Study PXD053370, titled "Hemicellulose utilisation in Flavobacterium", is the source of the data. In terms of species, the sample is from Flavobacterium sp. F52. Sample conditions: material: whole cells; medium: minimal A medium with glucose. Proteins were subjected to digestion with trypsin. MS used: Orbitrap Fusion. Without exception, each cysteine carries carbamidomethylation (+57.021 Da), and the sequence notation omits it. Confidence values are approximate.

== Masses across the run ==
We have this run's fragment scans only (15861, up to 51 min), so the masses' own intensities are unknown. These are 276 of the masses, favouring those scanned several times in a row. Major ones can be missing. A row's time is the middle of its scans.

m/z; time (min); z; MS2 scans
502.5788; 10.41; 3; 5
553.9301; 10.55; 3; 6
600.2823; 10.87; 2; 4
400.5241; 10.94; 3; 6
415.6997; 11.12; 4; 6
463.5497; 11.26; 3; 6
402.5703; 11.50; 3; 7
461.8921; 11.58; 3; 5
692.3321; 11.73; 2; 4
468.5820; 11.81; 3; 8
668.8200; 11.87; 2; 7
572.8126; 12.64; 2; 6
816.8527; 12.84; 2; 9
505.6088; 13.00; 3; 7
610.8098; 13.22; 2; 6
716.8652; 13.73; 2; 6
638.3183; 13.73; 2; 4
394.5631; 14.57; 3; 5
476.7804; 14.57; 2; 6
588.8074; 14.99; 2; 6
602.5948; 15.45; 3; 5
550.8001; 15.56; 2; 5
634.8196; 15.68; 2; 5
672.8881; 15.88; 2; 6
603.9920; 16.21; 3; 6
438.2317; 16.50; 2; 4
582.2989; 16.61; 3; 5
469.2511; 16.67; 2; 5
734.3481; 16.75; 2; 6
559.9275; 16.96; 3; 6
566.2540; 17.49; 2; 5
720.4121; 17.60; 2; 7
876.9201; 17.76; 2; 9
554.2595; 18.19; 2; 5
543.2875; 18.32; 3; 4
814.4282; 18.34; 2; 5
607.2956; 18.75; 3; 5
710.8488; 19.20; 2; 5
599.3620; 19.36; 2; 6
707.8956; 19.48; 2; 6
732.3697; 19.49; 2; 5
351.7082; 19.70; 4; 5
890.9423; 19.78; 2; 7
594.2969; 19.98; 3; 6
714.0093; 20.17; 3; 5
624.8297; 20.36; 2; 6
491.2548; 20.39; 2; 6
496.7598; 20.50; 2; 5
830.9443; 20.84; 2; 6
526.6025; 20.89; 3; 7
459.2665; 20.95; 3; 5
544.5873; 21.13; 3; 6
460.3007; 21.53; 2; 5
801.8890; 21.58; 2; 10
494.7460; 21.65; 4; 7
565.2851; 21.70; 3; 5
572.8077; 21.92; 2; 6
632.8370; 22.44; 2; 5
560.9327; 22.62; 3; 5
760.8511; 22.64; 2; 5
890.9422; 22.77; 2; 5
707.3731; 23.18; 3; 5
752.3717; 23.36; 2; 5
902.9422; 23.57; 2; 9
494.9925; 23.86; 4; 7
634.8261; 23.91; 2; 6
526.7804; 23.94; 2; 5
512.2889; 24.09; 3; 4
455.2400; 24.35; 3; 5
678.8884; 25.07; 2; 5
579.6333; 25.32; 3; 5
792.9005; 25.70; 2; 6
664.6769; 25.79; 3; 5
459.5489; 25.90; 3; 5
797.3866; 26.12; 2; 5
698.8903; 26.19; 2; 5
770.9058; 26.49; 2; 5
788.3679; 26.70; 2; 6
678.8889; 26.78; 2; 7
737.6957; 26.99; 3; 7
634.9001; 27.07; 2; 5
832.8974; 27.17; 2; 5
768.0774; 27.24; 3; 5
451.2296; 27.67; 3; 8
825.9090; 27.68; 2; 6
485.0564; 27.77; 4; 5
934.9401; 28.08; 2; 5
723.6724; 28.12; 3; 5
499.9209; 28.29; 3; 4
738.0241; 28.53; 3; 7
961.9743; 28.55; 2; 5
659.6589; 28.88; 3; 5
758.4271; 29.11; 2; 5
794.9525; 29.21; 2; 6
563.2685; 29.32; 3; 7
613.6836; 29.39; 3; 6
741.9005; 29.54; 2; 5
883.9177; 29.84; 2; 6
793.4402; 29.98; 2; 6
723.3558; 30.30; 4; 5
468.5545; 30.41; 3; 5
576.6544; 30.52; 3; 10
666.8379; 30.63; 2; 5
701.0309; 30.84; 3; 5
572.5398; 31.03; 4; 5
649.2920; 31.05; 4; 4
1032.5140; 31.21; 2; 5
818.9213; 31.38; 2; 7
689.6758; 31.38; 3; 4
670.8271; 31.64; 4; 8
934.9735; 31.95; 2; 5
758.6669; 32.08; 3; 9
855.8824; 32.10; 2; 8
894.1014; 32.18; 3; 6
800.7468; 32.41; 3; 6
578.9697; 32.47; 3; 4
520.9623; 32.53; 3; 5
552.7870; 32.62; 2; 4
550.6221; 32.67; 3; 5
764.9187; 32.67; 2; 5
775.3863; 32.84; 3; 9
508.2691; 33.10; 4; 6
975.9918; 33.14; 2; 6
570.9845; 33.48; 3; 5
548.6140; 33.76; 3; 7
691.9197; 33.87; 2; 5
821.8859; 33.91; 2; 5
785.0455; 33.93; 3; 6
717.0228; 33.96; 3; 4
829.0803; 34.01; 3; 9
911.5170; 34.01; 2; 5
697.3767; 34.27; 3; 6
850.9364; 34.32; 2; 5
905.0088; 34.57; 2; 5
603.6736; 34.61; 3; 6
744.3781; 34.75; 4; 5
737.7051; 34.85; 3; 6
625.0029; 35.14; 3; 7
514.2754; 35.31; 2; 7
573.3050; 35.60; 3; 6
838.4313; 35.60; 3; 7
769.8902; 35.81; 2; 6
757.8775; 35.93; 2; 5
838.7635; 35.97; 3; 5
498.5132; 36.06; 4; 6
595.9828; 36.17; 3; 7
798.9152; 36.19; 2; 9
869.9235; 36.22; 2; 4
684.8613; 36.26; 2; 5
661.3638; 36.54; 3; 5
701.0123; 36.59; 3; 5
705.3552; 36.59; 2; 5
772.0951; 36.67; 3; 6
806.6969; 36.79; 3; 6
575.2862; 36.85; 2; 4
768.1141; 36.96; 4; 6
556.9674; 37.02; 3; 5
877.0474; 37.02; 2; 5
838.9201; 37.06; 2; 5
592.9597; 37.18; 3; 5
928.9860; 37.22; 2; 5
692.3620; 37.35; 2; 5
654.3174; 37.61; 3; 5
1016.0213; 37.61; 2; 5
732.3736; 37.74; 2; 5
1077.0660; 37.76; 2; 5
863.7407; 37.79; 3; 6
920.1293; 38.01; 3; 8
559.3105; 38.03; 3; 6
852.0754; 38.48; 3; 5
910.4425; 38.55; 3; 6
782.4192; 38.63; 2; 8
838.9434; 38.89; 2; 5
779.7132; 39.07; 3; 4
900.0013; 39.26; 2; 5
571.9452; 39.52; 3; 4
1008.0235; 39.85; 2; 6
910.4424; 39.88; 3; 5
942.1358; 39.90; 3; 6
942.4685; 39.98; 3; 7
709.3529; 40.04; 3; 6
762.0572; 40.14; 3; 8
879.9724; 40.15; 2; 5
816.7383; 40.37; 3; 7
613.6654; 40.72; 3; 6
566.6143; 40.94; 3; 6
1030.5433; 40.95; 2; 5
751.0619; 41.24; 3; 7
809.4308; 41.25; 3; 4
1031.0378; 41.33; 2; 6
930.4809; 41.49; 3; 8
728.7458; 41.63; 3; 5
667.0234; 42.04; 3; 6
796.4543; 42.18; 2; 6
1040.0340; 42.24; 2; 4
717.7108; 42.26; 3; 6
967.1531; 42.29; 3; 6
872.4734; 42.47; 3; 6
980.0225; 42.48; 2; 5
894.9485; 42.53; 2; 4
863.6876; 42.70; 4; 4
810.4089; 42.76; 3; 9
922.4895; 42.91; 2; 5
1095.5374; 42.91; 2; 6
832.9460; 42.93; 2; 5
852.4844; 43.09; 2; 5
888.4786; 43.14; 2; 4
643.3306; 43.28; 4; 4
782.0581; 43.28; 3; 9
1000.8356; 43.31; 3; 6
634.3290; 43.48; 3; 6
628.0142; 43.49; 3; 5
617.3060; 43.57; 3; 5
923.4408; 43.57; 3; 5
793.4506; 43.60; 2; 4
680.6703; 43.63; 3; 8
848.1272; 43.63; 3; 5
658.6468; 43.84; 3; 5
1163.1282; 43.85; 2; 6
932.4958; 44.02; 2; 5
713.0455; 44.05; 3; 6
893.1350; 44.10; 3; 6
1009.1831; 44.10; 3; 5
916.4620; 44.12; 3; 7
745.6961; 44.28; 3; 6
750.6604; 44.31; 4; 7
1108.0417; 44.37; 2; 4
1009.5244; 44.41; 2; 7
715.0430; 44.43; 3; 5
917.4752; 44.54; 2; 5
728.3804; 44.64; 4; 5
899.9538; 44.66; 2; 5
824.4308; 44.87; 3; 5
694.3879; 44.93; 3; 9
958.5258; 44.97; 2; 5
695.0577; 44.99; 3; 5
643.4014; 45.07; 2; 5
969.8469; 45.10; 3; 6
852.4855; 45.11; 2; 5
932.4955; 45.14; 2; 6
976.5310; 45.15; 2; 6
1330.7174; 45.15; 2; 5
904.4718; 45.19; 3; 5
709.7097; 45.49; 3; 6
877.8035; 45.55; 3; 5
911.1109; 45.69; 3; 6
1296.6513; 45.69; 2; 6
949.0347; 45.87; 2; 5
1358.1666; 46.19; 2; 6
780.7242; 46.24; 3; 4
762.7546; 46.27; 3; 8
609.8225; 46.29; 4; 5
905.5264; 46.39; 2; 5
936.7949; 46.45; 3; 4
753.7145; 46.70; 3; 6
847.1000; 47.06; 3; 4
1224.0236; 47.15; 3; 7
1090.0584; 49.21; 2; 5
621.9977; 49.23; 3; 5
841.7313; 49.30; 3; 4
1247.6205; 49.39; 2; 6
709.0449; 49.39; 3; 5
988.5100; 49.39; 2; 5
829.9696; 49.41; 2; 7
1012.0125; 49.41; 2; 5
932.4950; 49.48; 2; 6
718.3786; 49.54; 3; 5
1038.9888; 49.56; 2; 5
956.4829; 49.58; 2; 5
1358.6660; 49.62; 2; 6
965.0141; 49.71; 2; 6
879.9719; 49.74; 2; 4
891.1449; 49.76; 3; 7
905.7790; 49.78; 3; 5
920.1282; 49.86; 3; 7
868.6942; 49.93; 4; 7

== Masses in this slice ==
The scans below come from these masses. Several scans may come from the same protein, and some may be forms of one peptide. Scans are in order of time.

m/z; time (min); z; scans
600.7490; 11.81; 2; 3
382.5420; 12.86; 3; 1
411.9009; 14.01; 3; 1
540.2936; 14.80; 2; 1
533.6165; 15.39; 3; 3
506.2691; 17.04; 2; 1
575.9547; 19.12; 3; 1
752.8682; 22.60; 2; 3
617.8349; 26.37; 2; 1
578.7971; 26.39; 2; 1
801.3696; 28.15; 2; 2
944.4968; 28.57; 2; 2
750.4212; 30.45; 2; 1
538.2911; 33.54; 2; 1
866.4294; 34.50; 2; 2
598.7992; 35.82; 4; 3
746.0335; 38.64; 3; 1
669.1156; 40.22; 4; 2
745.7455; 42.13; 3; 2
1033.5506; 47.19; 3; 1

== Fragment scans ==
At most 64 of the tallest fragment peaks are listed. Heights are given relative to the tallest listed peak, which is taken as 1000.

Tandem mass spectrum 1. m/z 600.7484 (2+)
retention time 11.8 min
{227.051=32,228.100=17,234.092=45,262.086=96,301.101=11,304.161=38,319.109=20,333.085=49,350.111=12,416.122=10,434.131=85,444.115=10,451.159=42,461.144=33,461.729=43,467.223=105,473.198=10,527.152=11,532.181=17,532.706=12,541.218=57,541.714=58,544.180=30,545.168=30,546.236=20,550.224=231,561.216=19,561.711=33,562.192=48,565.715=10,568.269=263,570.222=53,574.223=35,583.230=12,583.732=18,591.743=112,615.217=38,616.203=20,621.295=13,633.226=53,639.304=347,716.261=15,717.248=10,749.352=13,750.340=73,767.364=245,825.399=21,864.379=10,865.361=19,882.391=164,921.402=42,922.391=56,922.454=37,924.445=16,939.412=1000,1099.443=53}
Peptide candidates:
#1 TCGDQATYER	99%
Labelled peaks: {"939.412": "y8", "639.304": "y5", "568.269": "y4", "767.364": "y6", "550.224": "y9++", "882.391": "y7", "591.743": "parent-H2O++", "467.223": "y3", "262.086": "b2", "434.131": "b4", "750.340": "y6-NH3", "541.714": "y9-NH3++", "541.218": "y9-H2O++", "922.391": "y8-NH3", "1099.443": "y9", "633.226": "b6", "333.085": "CGD internal", "562.192": "b5", "234.092": "a2", "921.402": "y8-H2O", "615.217": "b6-H2O", "304.161": "y2", "461.144": "CGDQ internal", "544.180": "b5-H2O", "545.168": "b5-NH3", "616.203": "b6-NH3", "319.109": "b3", "865.361": "y7-NH3", "716.261": "b7-H2O", "749.352": "y6-H2O", "621.295": "y5-H2O", "416.122": "b4-H2O", "864.379": "y7-H2O", "717.248": "b7-NH3"}

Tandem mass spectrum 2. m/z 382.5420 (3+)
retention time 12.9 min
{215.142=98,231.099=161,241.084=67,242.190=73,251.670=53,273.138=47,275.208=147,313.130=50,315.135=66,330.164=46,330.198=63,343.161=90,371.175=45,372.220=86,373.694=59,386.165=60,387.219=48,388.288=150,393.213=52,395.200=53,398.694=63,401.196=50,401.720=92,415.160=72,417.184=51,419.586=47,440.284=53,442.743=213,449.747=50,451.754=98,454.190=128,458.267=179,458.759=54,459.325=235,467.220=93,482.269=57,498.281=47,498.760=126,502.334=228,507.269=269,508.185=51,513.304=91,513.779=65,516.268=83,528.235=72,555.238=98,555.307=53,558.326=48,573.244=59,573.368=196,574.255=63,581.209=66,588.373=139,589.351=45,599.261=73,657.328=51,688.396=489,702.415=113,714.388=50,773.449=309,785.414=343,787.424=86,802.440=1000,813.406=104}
Peptide candidates:
#1 TEINDANLKK	99%
Source protein: T9SS C-terminal target domain-containing protein (NU08_0578, A0A444W292, Flavobacterium anhuiense)
Labelled peaks: {"802.440": "y7", "688.396": "y6", "785.414": "y7-NH3", "502.334": "y4", "573.368": "y5", "458.267": "y8++", "231.099": "b2", "388.288": "y3", "275.208": "y2", "555.238": "b5-H2O", "401.720": "y7++", "343.161": "IND internal", "513.779": "y9-H2O++", "573.244": "b5", "251.670": "y4++", "393.213": "y7-NH3++", "449.747": "y8-NH3++"}
Probably co-isolated: IEEANEALKK (3+, m/z 382.21): y4 459.325, y5 588.373, y6 702.415, y7 773.449

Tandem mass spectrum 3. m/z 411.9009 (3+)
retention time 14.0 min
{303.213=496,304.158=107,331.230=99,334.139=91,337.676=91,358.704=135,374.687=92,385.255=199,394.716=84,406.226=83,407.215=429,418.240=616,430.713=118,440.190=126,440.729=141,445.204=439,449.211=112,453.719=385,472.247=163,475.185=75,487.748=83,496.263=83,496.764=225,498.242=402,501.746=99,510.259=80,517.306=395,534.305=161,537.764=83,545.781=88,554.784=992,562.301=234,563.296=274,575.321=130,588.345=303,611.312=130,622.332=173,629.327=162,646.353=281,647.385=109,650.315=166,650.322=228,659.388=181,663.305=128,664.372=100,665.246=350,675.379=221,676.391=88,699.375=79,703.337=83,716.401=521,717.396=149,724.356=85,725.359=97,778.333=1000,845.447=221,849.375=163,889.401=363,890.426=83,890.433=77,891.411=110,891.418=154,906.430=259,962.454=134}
Peptide candidates:
#1 KIFEGAAVDKR	99%
Labelled peaks: {"418.240": "y3", "716.401": "y7", "303.213": "y2", "517.306": "y4", "588.345": "y5", "646.353": "b6", "496.764": "y9++", "845.447": "y8", "659.388": "y6", "629.327": "b6-NH3", "717.396": "b7", "358.704": "y7++", "575.321": "b5", "334.139": "FEG internal", "406.226": "parent-NH3+++", "487.748": "y9-H2O++", "699.375": "b7-H2O"}

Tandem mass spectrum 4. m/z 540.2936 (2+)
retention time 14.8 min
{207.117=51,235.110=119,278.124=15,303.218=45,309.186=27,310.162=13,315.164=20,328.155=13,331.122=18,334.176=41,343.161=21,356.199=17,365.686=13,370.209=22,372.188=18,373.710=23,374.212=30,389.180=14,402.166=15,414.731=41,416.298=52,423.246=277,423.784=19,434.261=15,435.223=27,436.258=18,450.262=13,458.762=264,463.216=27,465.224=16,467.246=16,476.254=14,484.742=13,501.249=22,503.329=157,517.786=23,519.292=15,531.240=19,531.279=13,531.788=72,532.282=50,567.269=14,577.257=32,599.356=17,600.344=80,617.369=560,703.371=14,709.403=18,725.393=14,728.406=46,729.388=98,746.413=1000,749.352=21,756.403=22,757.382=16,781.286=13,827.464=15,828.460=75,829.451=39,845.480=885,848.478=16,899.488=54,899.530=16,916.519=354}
Peptide candidates:
#1 YAVENSLKR	99%
Source protein: a variant or close relative of Protein tas (NU08_2996, A0A444VX19, Flavobacterium anhuiense)
Labelled peaks: {"746.413": "y6", "845.480": "y7", "617.369": "y5", "916.519": "y8", "423.246": "y7++", "458.762": "y8++", "503.329": "y4", "235.110": "b2", "729.388": "y6-NH3", "600.344": "y5-NH3", "828.460": "y7-NH3", "899.488": "y8-NH3", "416.298": "y3", "728.406": "y6-H2O", "334.176": "b3", "414.731": "y7-NH3++", "577.257": "b5", "463.216": "b4", "435.223": "a4", "309.186": "y5++", "373.710": "y6++", "343.161": "VEN internal", "315.164": "NSL internal", "331.122": "ENS internal", "599.356": "y5-H2O", "827.464": "y7-H2O"}

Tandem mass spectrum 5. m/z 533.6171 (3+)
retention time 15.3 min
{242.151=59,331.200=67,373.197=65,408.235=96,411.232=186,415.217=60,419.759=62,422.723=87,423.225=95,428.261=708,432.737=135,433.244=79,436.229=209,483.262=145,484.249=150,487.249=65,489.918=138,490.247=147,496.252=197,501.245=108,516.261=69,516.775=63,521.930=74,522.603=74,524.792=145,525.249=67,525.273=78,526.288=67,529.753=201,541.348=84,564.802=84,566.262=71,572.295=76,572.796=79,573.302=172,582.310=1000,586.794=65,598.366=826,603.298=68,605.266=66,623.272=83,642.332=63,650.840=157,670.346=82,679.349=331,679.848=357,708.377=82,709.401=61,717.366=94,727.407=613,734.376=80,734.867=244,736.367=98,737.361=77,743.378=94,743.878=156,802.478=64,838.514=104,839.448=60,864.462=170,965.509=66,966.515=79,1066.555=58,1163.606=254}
Peptide candidates:
#1 LQGHPTTHEGLPGVR	99%
Source protein: Transketolase domain protein (NU08_3298, A0A444VWA3, Flavobacterium anhuiense)
Labelled peaks: {"582.310": "y11++", "598.366": "y6", "428.261": "y4", "727.407": "y7", "679.848": "y13++ iso1", "679.349": "y13++", "1163.606": "y11", "734.867": "y14-NH3++", "436.229": "b4", "529.753": "b10++", "411.232": "y4-NH3", "573.302": "y11-H2O++", "864.462": "y8", "650.840": "y12++", "743.878": "y14++ iso1", "483.262": "y9++", "432.737": "y8++", "501.245": "b9++", "408.235": "a4", "717.366": "b7-H2O", "743.378": "y14++", "541.348": "y5", "623.272": "PTTHEG internal", "670.346": "y13-H2O++", "734.376": "y14-H2O++", "966.515": "y9 iso1", "525.273": "y10-NH3++", "516.261": "b5-NH3", "965.509": "y9", "642.332": "y12-NH3++", "709.401": "y7-H2O", "242.151": "b2", "1066.555": "y10"}

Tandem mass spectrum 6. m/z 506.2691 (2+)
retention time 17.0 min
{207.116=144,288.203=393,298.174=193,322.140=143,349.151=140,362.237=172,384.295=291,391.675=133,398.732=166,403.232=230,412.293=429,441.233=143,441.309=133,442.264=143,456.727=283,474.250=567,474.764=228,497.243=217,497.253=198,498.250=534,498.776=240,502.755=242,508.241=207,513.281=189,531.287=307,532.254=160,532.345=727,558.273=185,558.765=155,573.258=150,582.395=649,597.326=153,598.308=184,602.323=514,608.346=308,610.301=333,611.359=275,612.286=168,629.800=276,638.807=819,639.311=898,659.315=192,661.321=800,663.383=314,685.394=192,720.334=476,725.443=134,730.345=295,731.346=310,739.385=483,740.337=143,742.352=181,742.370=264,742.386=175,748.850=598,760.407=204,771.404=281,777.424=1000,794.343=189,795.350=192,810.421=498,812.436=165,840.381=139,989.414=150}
Peptide candidates:
#1 SFNMGISKK	90%
Source protein: GalNAc(5)-diNAcBac-PP-undecaprenol beta-1,3-glucosyltransferase (pglI_2, A0AAC9D643, Flavobacterium anhuiense)
Labelled peaks: {"777.424": "y7", "532.345": "y5", "663.383": "y6", "760.407": "y7-NH3", "362.237": "y3", "207.116": "a2", "349.151": "b3"}

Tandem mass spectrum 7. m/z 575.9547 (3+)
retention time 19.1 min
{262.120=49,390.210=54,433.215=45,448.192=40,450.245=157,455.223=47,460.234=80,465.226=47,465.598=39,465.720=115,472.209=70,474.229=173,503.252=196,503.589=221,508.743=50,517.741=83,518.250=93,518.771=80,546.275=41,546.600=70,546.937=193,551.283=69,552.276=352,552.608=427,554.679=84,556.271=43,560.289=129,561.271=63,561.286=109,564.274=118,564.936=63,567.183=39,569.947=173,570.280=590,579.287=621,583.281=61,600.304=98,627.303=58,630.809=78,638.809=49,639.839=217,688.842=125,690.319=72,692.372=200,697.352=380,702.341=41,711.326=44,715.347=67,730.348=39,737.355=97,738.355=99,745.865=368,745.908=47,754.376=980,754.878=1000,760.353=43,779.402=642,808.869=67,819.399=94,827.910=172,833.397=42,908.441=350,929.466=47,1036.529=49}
Peptide candidates:
#1 EAVYVAENASLEM(ox)KR	90%
Source protein: T9SS C-terminal target domain-containing protein (NU08_0578, A0A444W292, Flavobacterium anhuiense)
Labelled peaks: {"754.878": "y13-H2O++ iso1", "754.376": "y13-H2O++", "779.402": "y6", "579.287": "y4", "570.280": "parent-NH3+++", "692.372": "y5", "569.947": "parent-H2O+++", "474.229": "y8-NH3++", "450.245": "y3", "561.271": "y4-H2O", "390.210": "y6++", "433.215": "y3-NH3"}

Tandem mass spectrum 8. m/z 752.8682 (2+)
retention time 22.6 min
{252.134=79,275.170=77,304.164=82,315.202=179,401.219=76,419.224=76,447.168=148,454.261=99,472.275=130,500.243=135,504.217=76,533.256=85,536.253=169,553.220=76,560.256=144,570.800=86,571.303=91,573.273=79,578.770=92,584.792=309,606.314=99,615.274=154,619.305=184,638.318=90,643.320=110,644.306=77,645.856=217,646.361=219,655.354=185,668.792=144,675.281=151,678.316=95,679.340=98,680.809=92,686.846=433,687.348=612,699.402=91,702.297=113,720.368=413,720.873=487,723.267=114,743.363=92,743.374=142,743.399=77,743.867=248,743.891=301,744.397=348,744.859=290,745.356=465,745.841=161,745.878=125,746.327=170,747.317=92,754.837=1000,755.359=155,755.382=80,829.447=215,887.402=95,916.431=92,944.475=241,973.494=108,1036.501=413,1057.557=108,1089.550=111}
Peptide candidates:
#1 M(ox)PAMLDAQNQLQK as its M+1 isotope	40%
Source protein: Periplasmic chaperone for outer membrane proteins Skp (SAMN02927916_0204, A0ABY0M591, Flavobacterium anhuiense), if the peptide is right
Labelled peaks: {"720.873": "parent-CH4SO++ iso1", "720.368": "parent-CH4SO++", "743.867": "parent-H2O++ iso1", "944.475": "y8", "829.447": "y7", "675.281": "b6", "447.168": "b4", "560.256": "b5", "1057.557": "y9", "743.363": "parent-H2O++", "252.134": "b3-CH4SO", "275.170": "y2"}

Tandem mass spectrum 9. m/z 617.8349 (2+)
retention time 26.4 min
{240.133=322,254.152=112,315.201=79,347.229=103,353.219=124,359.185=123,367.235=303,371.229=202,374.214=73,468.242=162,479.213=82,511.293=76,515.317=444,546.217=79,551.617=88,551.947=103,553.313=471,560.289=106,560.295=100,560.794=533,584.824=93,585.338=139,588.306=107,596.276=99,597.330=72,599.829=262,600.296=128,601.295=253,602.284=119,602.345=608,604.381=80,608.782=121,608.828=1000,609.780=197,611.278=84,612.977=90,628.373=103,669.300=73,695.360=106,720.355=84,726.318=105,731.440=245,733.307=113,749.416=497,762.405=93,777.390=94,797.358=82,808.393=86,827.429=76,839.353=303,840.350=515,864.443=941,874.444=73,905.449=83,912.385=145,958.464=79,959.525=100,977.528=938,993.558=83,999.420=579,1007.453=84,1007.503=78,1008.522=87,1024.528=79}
Peptide candidates:
#1 EKLDFSPASIK	99%
Source protein: Protein tas (NU08_2996, A0A444VX19, Flavobacterium anhuiense)
Labelled peaks: {"608.828": "parent-H2O++", "864.443": "y8", "977.528": "y9", "602.345": "y6", "749.416": "y7", "553.313": "y10++", "515.317": "y5", "240.133": "b2-H2O", "371.229": "b3", "468.242": "b4-H2O", "353.219": "b3-H2O", "347.229": "y3", "959.525": "y9-H2O", "720.355": "b6"}

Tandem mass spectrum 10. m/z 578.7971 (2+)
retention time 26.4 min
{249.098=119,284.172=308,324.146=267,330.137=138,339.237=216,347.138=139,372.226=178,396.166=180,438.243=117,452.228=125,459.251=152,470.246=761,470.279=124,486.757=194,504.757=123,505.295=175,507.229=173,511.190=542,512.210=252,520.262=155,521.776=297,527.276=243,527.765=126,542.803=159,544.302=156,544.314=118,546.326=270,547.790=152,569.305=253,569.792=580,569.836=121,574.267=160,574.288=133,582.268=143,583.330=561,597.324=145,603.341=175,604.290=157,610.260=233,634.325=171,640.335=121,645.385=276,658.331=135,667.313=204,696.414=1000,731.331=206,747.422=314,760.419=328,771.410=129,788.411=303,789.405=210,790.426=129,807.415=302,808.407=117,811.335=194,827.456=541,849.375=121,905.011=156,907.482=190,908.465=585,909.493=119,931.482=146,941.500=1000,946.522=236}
Peptide candidates:
#1 NTNMLIWHK	99%
Source protein: HipA-like kinase domain-containing protein (BB050_00084, A0AAC9GG89, Flavobacterium anhuiense)
Labelled peaks: {"696.414": "y5", "941.500": "y7", "470.246": "y3", "569.792": "parent-H2O++", "583.330": "y4", "827.456": "y6", "284.172": "y2", "521.776": "y8++", "574.267": "b5", "347.138": "TNM internal", "330.137": "b3"}

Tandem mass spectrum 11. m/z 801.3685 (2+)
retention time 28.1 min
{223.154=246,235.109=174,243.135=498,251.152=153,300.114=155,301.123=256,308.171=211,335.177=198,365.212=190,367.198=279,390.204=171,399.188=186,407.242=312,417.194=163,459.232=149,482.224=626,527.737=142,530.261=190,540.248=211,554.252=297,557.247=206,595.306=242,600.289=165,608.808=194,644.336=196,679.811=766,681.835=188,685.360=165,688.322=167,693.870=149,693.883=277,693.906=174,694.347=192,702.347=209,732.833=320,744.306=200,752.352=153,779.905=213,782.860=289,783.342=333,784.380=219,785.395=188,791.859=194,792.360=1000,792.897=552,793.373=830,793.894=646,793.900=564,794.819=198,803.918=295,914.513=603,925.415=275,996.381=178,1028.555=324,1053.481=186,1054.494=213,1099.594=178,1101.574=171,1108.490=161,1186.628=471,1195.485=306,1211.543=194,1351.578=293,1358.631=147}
Peptide candidates:
#1 HIGVSNENAWGMMR	90%
Source protein: Protein tas (NU08_2996, A0A444VX19, Flavobacterium anhuiense)
Labelled peaks: {"792.360": "parent-H2O++", "732.833": "y13++", "407.242": "b4", "1195.485": "y10", "1351.578": "y12", "223.154": "a2", "308.171": "b3", "417.194": "b8-H2O++", "251.152": "b2"}

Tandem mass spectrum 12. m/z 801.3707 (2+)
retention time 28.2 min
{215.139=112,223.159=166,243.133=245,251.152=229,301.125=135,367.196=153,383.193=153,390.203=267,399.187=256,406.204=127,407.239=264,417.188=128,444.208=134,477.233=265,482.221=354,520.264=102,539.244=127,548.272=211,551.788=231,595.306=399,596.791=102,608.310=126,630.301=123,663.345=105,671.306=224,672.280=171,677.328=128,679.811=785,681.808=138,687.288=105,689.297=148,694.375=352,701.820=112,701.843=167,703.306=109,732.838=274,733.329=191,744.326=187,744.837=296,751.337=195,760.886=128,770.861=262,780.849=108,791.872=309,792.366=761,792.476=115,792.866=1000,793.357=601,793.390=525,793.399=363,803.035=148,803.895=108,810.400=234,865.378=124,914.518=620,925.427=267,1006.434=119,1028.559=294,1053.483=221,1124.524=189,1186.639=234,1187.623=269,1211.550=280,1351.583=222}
The same precursor as scan 11 and at about the same time. The peaks in common include scan 11's b2, b4, y12 and y13++.
Peptide candidates:
#1 HIGVSNENAWGMMR	90%
Source protein: Protein tas (NU08_2996, A0A444VX19, Flavobacterium anhuiense)
Labelled peaks: {"792.866": "parent-H2O++ iso1", "792.366": "parent-H2O++", "732.838": "y13++", "407.239": "b4", "251.152": "b2", "1351.583": "y12", "751.337": "y6", "608.310": "b6", "865.378": "y7"}

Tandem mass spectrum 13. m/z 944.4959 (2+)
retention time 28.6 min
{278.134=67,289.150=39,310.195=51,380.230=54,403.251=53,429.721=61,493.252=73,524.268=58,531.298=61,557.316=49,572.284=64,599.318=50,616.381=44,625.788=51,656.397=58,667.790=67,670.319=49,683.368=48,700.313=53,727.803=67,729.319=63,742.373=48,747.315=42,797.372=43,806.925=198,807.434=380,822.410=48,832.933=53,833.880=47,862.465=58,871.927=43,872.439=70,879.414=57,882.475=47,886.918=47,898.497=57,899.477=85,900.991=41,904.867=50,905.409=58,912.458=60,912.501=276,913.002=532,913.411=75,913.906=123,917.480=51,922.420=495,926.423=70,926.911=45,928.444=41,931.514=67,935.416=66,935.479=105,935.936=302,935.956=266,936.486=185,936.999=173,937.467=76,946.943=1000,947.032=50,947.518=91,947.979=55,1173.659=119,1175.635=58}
Peptide candidates:
#1 M(ox)KPNTQQLSDLTIQVR	60%
Source protein: Transketolase domain protein (NU08_3298, A0A444VWA3, Flavobacterium anhuiense), if the peptide is right
Labelled peaks: {"913.002": "parent-CH4SO++ iso1", "912.501": "parent-CH4SO++", "806.925": "y14++", "935.479": "parent-H2O++", "931.514": "y8", "862.465": "y15-NH3++", "616.381": "y5"}

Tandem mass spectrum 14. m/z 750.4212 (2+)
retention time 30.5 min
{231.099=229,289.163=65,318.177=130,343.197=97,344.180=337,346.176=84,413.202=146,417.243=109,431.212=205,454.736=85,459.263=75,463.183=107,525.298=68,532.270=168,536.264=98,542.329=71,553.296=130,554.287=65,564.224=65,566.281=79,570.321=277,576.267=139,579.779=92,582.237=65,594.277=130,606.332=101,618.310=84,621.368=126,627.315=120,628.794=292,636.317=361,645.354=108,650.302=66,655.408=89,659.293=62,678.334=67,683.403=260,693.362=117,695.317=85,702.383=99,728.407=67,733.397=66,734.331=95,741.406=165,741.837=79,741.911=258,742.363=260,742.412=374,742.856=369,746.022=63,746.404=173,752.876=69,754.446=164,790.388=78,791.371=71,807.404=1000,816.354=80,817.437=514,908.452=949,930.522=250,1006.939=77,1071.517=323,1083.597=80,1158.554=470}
Peptide candidates:
#1 KVDNIIATIDVNGK	99%
Source protein: a variant or close relative of Transketolase domain protein (NU08_3298, A0A444VWA3, Flavobacterium anhuiense)
Labelled peaks: {"817.437": "y8", "742.412": "parent-NH3++ iso1", "570.321": "b5", "683.403": "b6", "741.911": "parent-NH3++", "930.522": "y9", "746.404": "y7", "532.270": "y5", "754.446": "b7", "318.177": "y3", "553.296": "b5-NH3", "417.243": "y4", "645.354": "y6", "343.197": "b3", "655.408": "a6", "1083.597": "b10", "542.329": "a5"}

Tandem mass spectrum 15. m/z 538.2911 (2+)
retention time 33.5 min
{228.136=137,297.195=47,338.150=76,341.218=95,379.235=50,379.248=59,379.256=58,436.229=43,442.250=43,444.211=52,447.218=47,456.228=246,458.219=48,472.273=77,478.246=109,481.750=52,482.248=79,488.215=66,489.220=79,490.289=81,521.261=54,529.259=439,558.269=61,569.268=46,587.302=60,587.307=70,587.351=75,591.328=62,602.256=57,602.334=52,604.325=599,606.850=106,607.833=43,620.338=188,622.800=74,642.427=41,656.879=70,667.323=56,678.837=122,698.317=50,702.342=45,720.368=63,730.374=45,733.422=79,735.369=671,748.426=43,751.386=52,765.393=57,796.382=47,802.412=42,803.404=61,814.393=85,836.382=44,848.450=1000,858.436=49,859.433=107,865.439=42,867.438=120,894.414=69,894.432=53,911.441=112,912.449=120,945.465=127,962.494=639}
Peptide candidates:
#1 INLMNELTK	99%
Source protein: Signal recognition particle receptor FtsY (ftsY, A0A444W450, Flavobacterium anhuiense)
Labelled peaks: {"848.450": "y7", "735.369": "y6", "962.494": "y8", "604.325": "y5", "228.136": "b2", "945.465": "y8-NH3", "912.449": "b8-NH3", "341.218": "b3", "490.289": "y4", "472.273": "y4-H2O", "488.215": "LMNE internal", "587.302": "y5-NH3", "481.750": "y8++", "698.317": "b6-NH3", "458.219": "NELT internal", "569.268": "b5-NH3"}

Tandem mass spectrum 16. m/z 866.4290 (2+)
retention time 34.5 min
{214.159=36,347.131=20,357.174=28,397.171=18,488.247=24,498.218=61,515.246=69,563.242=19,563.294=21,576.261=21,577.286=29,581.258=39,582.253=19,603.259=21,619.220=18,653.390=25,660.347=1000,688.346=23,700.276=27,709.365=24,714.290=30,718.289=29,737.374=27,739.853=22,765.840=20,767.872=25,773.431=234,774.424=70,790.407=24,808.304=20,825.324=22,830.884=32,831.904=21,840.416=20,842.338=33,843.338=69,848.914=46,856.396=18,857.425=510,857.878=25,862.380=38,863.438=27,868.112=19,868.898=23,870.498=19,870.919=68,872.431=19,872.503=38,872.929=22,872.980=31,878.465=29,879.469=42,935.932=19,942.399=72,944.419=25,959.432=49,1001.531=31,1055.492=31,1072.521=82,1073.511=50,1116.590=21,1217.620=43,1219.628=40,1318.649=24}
Peptide candidates:
#1 QIDGTTDEVLPMGSLR	50%
#2 QIDGTTDEVLPMGSIR	50%
Leucine and isoleucine cannot be told apart here.
Source protein: Transketolase domain protein (NU08_3298, A0A444VWA3, Flavobacterium anhuiense)
Labelled peaks, assuming the first: {"660.347": "y6", "857.425": "parent-H2O++", "773.431": "y7", "1072.521": "b10", "942.399": "b9-NH3", "515.246": "b5", "843.338": "b8-NH3", "498.218": "b5-NH3", "959.432": "b9", "1217.620": "y11", "872.503": "y8", "214.159": "a2", "842.338": "b8-H2O", "1001.531": "y9", "1055.492": "b10-NH3", "714.290": "b7-NH3", "357.174": "b3", "1318.649": "y12", "688.346": "y13++", "563.294": "y5", "1116.590": "y10", "397.171": "b4-NH3"}

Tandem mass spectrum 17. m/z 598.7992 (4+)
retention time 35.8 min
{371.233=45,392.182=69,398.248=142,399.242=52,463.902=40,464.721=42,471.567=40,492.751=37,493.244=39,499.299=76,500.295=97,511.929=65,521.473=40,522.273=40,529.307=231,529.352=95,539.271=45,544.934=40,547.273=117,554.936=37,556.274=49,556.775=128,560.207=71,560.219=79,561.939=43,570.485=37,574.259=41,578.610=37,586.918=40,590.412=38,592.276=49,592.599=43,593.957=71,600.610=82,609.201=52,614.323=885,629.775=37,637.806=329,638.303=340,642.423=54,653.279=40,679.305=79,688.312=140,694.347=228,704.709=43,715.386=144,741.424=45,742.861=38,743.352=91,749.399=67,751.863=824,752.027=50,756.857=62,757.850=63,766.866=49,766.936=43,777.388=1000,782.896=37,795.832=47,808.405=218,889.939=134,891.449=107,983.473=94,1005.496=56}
Peptide candidates:
#1 RLQTDYIDLYQMHWPERK	99%
Source protein: Protein tas (NU08_2996, A0A444VX19, Flavobacterium anhuiense)
Labelled peaks: {"777.388": "b6", "614.323": "b5", "751.863": "y11++", "638.303": "y9++ iso1", "637.806": "y9++", "529.307": "y4", "694.347": "y10++", "808.405": "y12++", "715.386": "y5", "398.248": "b3", "889.939": "y13++", "547.273": "y8-H2O++", "743.352": "y11-NH3++", "499.299": "b4", "392.182": "DYI internal", "1005.496": "b8", "556.274": "y8++", "539.271": "y12+++", "742.861": "y11-H2O++"}

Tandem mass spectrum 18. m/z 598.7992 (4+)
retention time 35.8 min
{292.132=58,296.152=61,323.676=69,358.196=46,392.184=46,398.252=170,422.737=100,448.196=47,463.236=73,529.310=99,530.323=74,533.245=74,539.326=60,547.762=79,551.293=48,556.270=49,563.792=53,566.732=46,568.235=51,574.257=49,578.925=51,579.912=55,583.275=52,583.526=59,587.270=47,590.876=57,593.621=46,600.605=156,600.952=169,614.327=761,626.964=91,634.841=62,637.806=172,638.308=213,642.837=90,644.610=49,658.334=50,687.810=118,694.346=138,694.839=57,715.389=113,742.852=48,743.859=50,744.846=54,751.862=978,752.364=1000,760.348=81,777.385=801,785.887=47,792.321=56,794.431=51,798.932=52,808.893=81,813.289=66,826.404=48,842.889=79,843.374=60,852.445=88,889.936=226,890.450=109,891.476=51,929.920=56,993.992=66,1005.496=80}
Same precursor as scan 17 and at about the same time. The peaks in common include that scan's b8, y4, y5, y8++, y9++, y10++, y11++ and y13++.
Peptide candidates:
#1 RLQTDYIDLYQMHWPERK	99%
Source protein: Protein tas (NU08_2996, A0A444VX19, Flavobacterium anhuiense)
Labelled peaks: {"752.364": "y11++ iso1", "751.862": "y11++", "777.385": "b6", "614.327": "b5", "889.936": "y13++", "638.308": "y9++ iso1", "637.806": "y9++", "398.252": "b3", "694.346": "y10++", "715.389": "y5", "529.310": "y4", "852.445": "y6", "760.348": "b6-NH3", "1005.496": "b8", "547.762": "y8-NH3++", "463.236": "y10+++", "556.270": "y8++", "742.852": "y11-H2O++", "358.196": "y5++", "593.621": "y13+++"}

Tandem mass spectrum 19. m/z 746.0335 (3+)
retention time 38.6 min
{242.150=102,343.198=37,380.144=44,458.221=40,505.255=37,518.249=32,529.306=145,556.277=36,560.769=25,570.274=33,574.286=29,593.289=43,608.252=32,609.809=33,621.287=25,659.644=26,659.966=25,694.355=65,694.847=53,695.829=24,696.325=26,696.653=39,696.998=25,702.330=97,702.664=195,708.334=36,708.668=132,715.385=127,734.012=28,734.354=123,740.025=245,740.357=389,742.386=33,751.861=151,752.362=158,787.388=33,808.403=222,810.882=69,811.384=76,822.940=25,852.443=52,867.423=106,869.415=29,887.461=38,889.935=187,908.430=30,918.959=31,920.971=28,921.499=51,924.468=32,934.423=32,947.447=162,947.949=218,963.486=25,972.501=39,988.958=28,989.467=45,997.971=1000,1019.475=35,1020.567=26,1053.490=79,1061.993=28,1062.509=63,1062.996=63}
Relative to scan 17, this peptide measures about 156.09 Da lighter. Recurring here: that scan's y4, y5, y8++, y10++, y11++, y12++ and y13++. Moved by the same mass: scan 17's b6 to 621.287 (b5 here).
Peptide candidates:
#1 LQTDYIDLYQMHWPERK	99%
Source protein: Protein tas (NU08_2996, A0A444VX19, Flavobacterium anhuiense)
Labelled peaks: {"997.971": "y15++", "740.357": "parent-NH3+++", "740.025": "parent-H2O+++", "808.403": "y12++", "947.949": "y14++ iso1", "889.935": "y13++", "947.447": "y14++", "752.362": "y11++ iso1", "751.861": "y11++", "529.306": "y4", "715.385": "y5", "242.150": "b2", "1053.490": "y16-NH3++", "694.355": "y10++", "852.443": "y6", "989.467": "y15-NH3++", "380.144": "TDY internal", "593.289": "a5", "458.221": "b4", "343.198": "b3", "556.277": "y8++", "708.334": "y16+++", "1061.993": "y16++", "988.958": "y15-H2O++", "621.287": "b5"}

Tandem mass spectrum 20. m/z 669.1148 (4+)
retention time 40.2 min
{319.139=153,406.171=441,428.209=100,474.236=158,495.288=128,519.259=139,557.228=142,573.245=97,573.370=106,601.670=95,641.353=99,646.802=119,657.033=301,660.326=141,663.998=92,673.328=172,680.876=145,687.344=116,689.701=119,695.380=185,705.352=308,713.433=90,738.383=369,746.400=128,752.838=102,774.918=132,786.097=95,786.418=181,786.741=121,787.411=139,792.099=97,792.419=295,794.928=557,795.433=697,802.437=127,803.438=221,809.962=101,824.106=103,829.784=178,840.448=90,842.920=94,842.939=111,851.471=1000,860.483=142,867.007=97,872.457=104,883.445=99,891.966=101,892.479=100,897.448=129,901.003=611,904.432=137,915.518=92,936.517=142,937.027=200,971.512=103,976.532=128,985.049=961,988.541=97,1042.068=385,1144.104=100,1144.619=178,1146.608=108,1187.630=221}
Peptide candidates:
#1 SVISGFNPAVLLDSKTEINDANLKK	99%
Source protein: T9SS C-terminal target domain-containing protein (NU08_0578, A0A444W292, Flavobacterium anhuiense)
Labelled peaks: {"851.471": "y15++", "985.049": "y18++", "795.433": "y14++ iso1", "901.003": "y16++", "794.928": "y14++", "406.171": "SGFN internal", "1042.068": "y19++", "738.383": "y13++", "705.352": "b7", "657.033": "y18+++", "1187.630": "y22++", "786.418": "y14-NH3++", "829.784": "y23+++", "319.139": "GFN internal", "680.876": "y12++", "976.532": "y18-NH3++", "802.437": "y7", "687.344": "b7-H2O", "573.370": "y5", "1144.104": "y21++", "915.518": "y8"}

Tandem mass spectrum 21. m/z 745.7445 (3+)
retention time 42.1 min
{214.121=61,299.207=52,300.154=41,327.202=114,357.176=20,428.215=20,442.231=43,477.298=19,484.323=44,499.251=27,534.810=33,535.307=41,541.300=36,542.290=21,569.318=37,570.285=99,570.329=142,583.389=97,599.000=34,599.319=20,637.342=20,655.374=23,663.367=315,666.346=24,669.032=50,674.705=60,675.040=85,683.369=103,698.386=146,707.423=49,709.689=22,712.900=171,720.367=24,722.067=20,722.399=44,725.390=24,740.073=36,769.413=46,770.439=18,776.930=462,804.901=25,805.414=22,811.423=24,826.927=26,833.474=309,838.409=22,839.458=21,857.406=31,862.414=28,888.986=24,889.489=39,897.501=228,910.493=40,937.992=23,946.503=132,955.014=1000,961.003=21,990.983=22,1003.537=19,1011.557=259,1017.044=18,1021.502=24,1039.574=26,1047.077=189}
Peptide candidates:
#1 AAAIDQLQVWADRVN(deam)VPIVR	98%
Source protein: Signal recognition particle receptor FtsY (ftsY, A0A444W450, Flavobacterium anhuiense)
Labelled peaks: {"955.014": "y16++", "776.930": "y13++", "663.367": "y11++", "833.474": "y14++", "1011.557": "y17++", "897.501": "y15++", "1047.077": "y18++", "712.900": "y12++", "698.386": "y18+++", "570.329": "y10++", "946.503": "y16-NH3++", "327.202": "b4", "683.369": "b7", "570.285": "b6", "583.389": "y5", "675.040": "y17+++ iso1", "214.121": "b3", "674.705": "y17+++", "299.207": "a4", "769.413": "b14++", "722.399": "y19+++ iso1", "484.323": "y4", "442.231": "b5", "300.154": "AID internal", "535.307": "y9++ iso1", "910.493": "b9", "889.489": "y15-NH3++ iso1", "740.073": "parent-NH3+++", "534.810": "y9++", "826.927": "b15++", "888.986": "y15-NH3++", "811.423": "b8", "666.346": "b7-NH3", "655.374": "a7", "542.290": "a6", "428.215": "AIDQ internal", "722.067": "y19+++", "357.176": "IDQ internal", "477.298": "y8++"}

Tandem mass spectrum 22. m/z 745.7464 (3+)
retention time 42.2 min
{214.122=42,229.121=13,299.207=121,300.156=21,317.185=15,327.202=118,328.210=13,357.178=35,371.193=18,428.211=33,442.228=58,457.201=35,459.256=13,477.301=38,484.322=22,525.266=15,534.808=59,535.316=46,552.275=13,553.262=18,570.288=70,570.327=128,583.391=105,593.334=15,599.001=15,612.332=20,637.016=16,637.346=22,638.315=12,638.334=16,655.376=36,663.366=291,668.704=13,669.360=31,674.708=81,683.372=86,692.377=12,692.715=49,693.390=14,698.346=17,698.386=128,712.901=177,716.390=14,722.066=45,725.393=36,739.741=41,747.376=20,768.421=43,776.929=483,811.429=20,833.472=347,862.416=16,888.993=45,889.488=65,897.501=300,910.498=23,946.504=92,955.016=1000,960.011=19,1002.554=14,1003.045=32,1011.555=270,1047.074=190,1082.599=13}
Same precursor as scan 21 and at about the same time. Recurring here: scan 21's y14++, y15++, y16++, y17++, y17+++, y18++, y18+++ and y19+++.
Peptide candidates:
#1 AAAIDQLQVWADRVN(deam)VPIVR	98%
Source protein: Signal recognition particle receptor FtsY (ftsY, A0A444W450, Flavobacterium anhuiense)
Labelled peaks: {"955.016": "y16++", "776.929": "y13++", "833.472": "y14++", "897.501": "y15++", "663.366": "y11++", "1011.555": "y17++", "1047.074": "y18++", "712.901": "y12++", "698.386": "y18+++", "570.327": "y10++", "299.207": "a4", "327.202": "b4", "583.391": "y5", "946.504": "y16-NH3++", "683.372": "b7", "674.708": "y17+++", "570.288": "b6", "889.488": "y15-NH3++ iso1", "534.808": "y9++", "442.228": "b5", "722.066": "y19+++", "888.993": "y15-NH3++", "768.421": "y13-NH3++", "739.741": "parent-H2O+++", "477.301": "y8++", "655.376": "a7", "357.178": "IDQ internal", "428.211": "AIDQ internal", "1003.045": "y17-NH3++", "910.498": "b9", "484.322": "y4", "300.156": "AID internal", "811.429": "b8", "553.262": "b6-NH3", "371.193": "AAID internal", "1002.554": "y17-H2O++", "1082.599": "y19++", "552.275": "b6-H2O"}

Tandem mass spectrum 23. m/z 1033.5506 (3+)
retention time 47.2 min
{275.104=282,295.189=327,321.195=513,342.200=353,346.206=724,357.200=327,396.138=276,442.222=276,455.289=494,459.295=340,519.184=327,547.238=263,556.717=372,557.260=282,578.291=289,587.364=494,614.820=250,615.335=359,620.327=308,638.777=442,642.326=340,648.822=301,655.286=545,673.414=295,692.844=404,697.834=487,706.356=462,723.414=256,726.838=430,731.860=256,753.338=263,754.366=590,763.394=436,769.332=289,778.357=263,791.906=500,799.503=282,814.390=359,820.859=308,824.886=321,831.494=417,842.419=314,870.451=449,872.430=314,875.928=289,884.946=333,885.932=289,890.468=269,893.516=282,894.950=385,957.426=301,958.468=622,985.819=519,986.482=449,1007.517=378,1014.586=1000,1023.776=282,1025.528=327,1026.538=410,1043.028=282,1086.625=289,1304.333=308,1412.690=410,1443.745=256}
Peptide candidates:
#1 DIILANHTYNAGQIGWFVAGSALNLIAAGK	90%
Labelled peaks: {"1014.586": "y11", "346.206": "y4", "754.366": "b14-NH3++", "455.289": "b4", "697.834": "b13-NH3++", "706.356": "b13++", "1007.517": "b18++", "342.200": "b3", "459.295": "y5", "642.326": "b12++", "578.291": "b10++", "875.928": "b16-NH3++", "799.503": "y8", "1043.028": "b19++"}

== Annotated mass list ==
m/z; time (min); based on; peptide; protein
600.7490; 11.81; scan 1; TCGDQATYER; -
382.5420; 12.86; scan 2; TEINDANLKK; T9SS C-terminal target domain-containing protein (A0A444W292)
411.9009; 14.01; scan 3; KIFEGAAVDKR; -
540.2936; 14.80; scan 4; YAVENSLKR; a variant or close relative of Protein tas (A0A444VX19)
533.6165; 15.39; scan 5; LQGHPTTHEGLPGVR; Transketolase domain protein (A0A444VWA3)
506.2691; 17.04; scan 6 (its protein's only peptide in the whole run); SFNMGISKK; GalNAc(5)-diNAcBac-PP-undecaprenol beta-1,3-glucosyltransferase (A0AAC9D643) (rests on one peptide)
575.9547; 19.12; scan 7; EAVYVAENASLEM(ox)KR; T9SS C-terminal target domain-containing protein (A0A444W292)
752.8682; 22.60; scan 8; M(ox)PAMLDAQNQLQK as its M+1 isotope (only a guess); Periplasmic chaperone for outer membrane proteins Skp (A0ABY0M591), if the peptide is right
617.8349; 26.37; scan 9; EKLDFSPASIK; Protein tas (A0A444VX19)
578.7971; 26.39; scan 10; NTNMLIWHK; HipA-like kinase domain-containing protein (A0AAC9GG89)
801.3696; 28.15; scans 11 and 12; HIGVSNENAWGMMR; Protein tas (A0A444VX19)
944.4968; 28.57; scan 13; M(ox)KPNTQQLSDLTIQVR (uncertain); Transketolase domain protein (A0A444VWA3), if the peptide is right
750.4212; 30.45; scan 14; KVDNIIATIDVNGK; a variant or close relative of Transketolase domain protein (A0A444VWA3)
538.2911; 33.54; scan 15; INLMNELTK; ftsY
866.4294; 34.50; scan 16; QIDGTTDEVLPMGSLR (I or L uncertain); Transketolase domain protein (A0A444VWA3)
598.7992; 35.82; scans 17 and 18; RLQTDYIDLYQMHWPERK; Protein tas (A0A444VX19)
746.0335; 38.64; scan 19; LQTDYIDLYQMHWPERK; Protein tas (A0A444VX19)
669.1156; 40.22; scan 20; SVISGFNPAVLLDSKTEINDANLKK; T9SS C-terminal target domain-containing protein (A0A444W292)
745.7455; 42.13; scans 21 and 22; AAAIDQLQVWADRVN(deam)VPIVR; ftsY
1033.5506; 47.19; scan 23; DIILANHTYNAGQIGWFVAGSALNLIAAGK; -

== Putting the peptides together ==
- Scans 2, 7 and 20: 3 peptides of T9SS C-terminal target domain-containing protein (NU08_0578, A0A444W292, Flavobacterium anhuiense). These scans cover residues 318-357 of its 430 residues.
- Scans 4, 9, 11, 12, 17, 18 and 19: 5 peptides of Protein tas (NU08_2996, A0A444VX19, Flavobacterium anhuiense) or of its close relatives.
- Scans 5, 14 and 16: 3 peptides of Transketolase domain protein (NU08_3298, A0A444VWA3, Flavobacterium anhuiense) or of its close relatives. Scan 13 may belong here too.
- Scans 15, 21 and 22: 2 peptides of Signal recognition particle receptor FtsY (ftsY, A0A444W450, Flavobacterium anhuiense). These scans cover residues 157-176 and 214-222 of its 317 residues.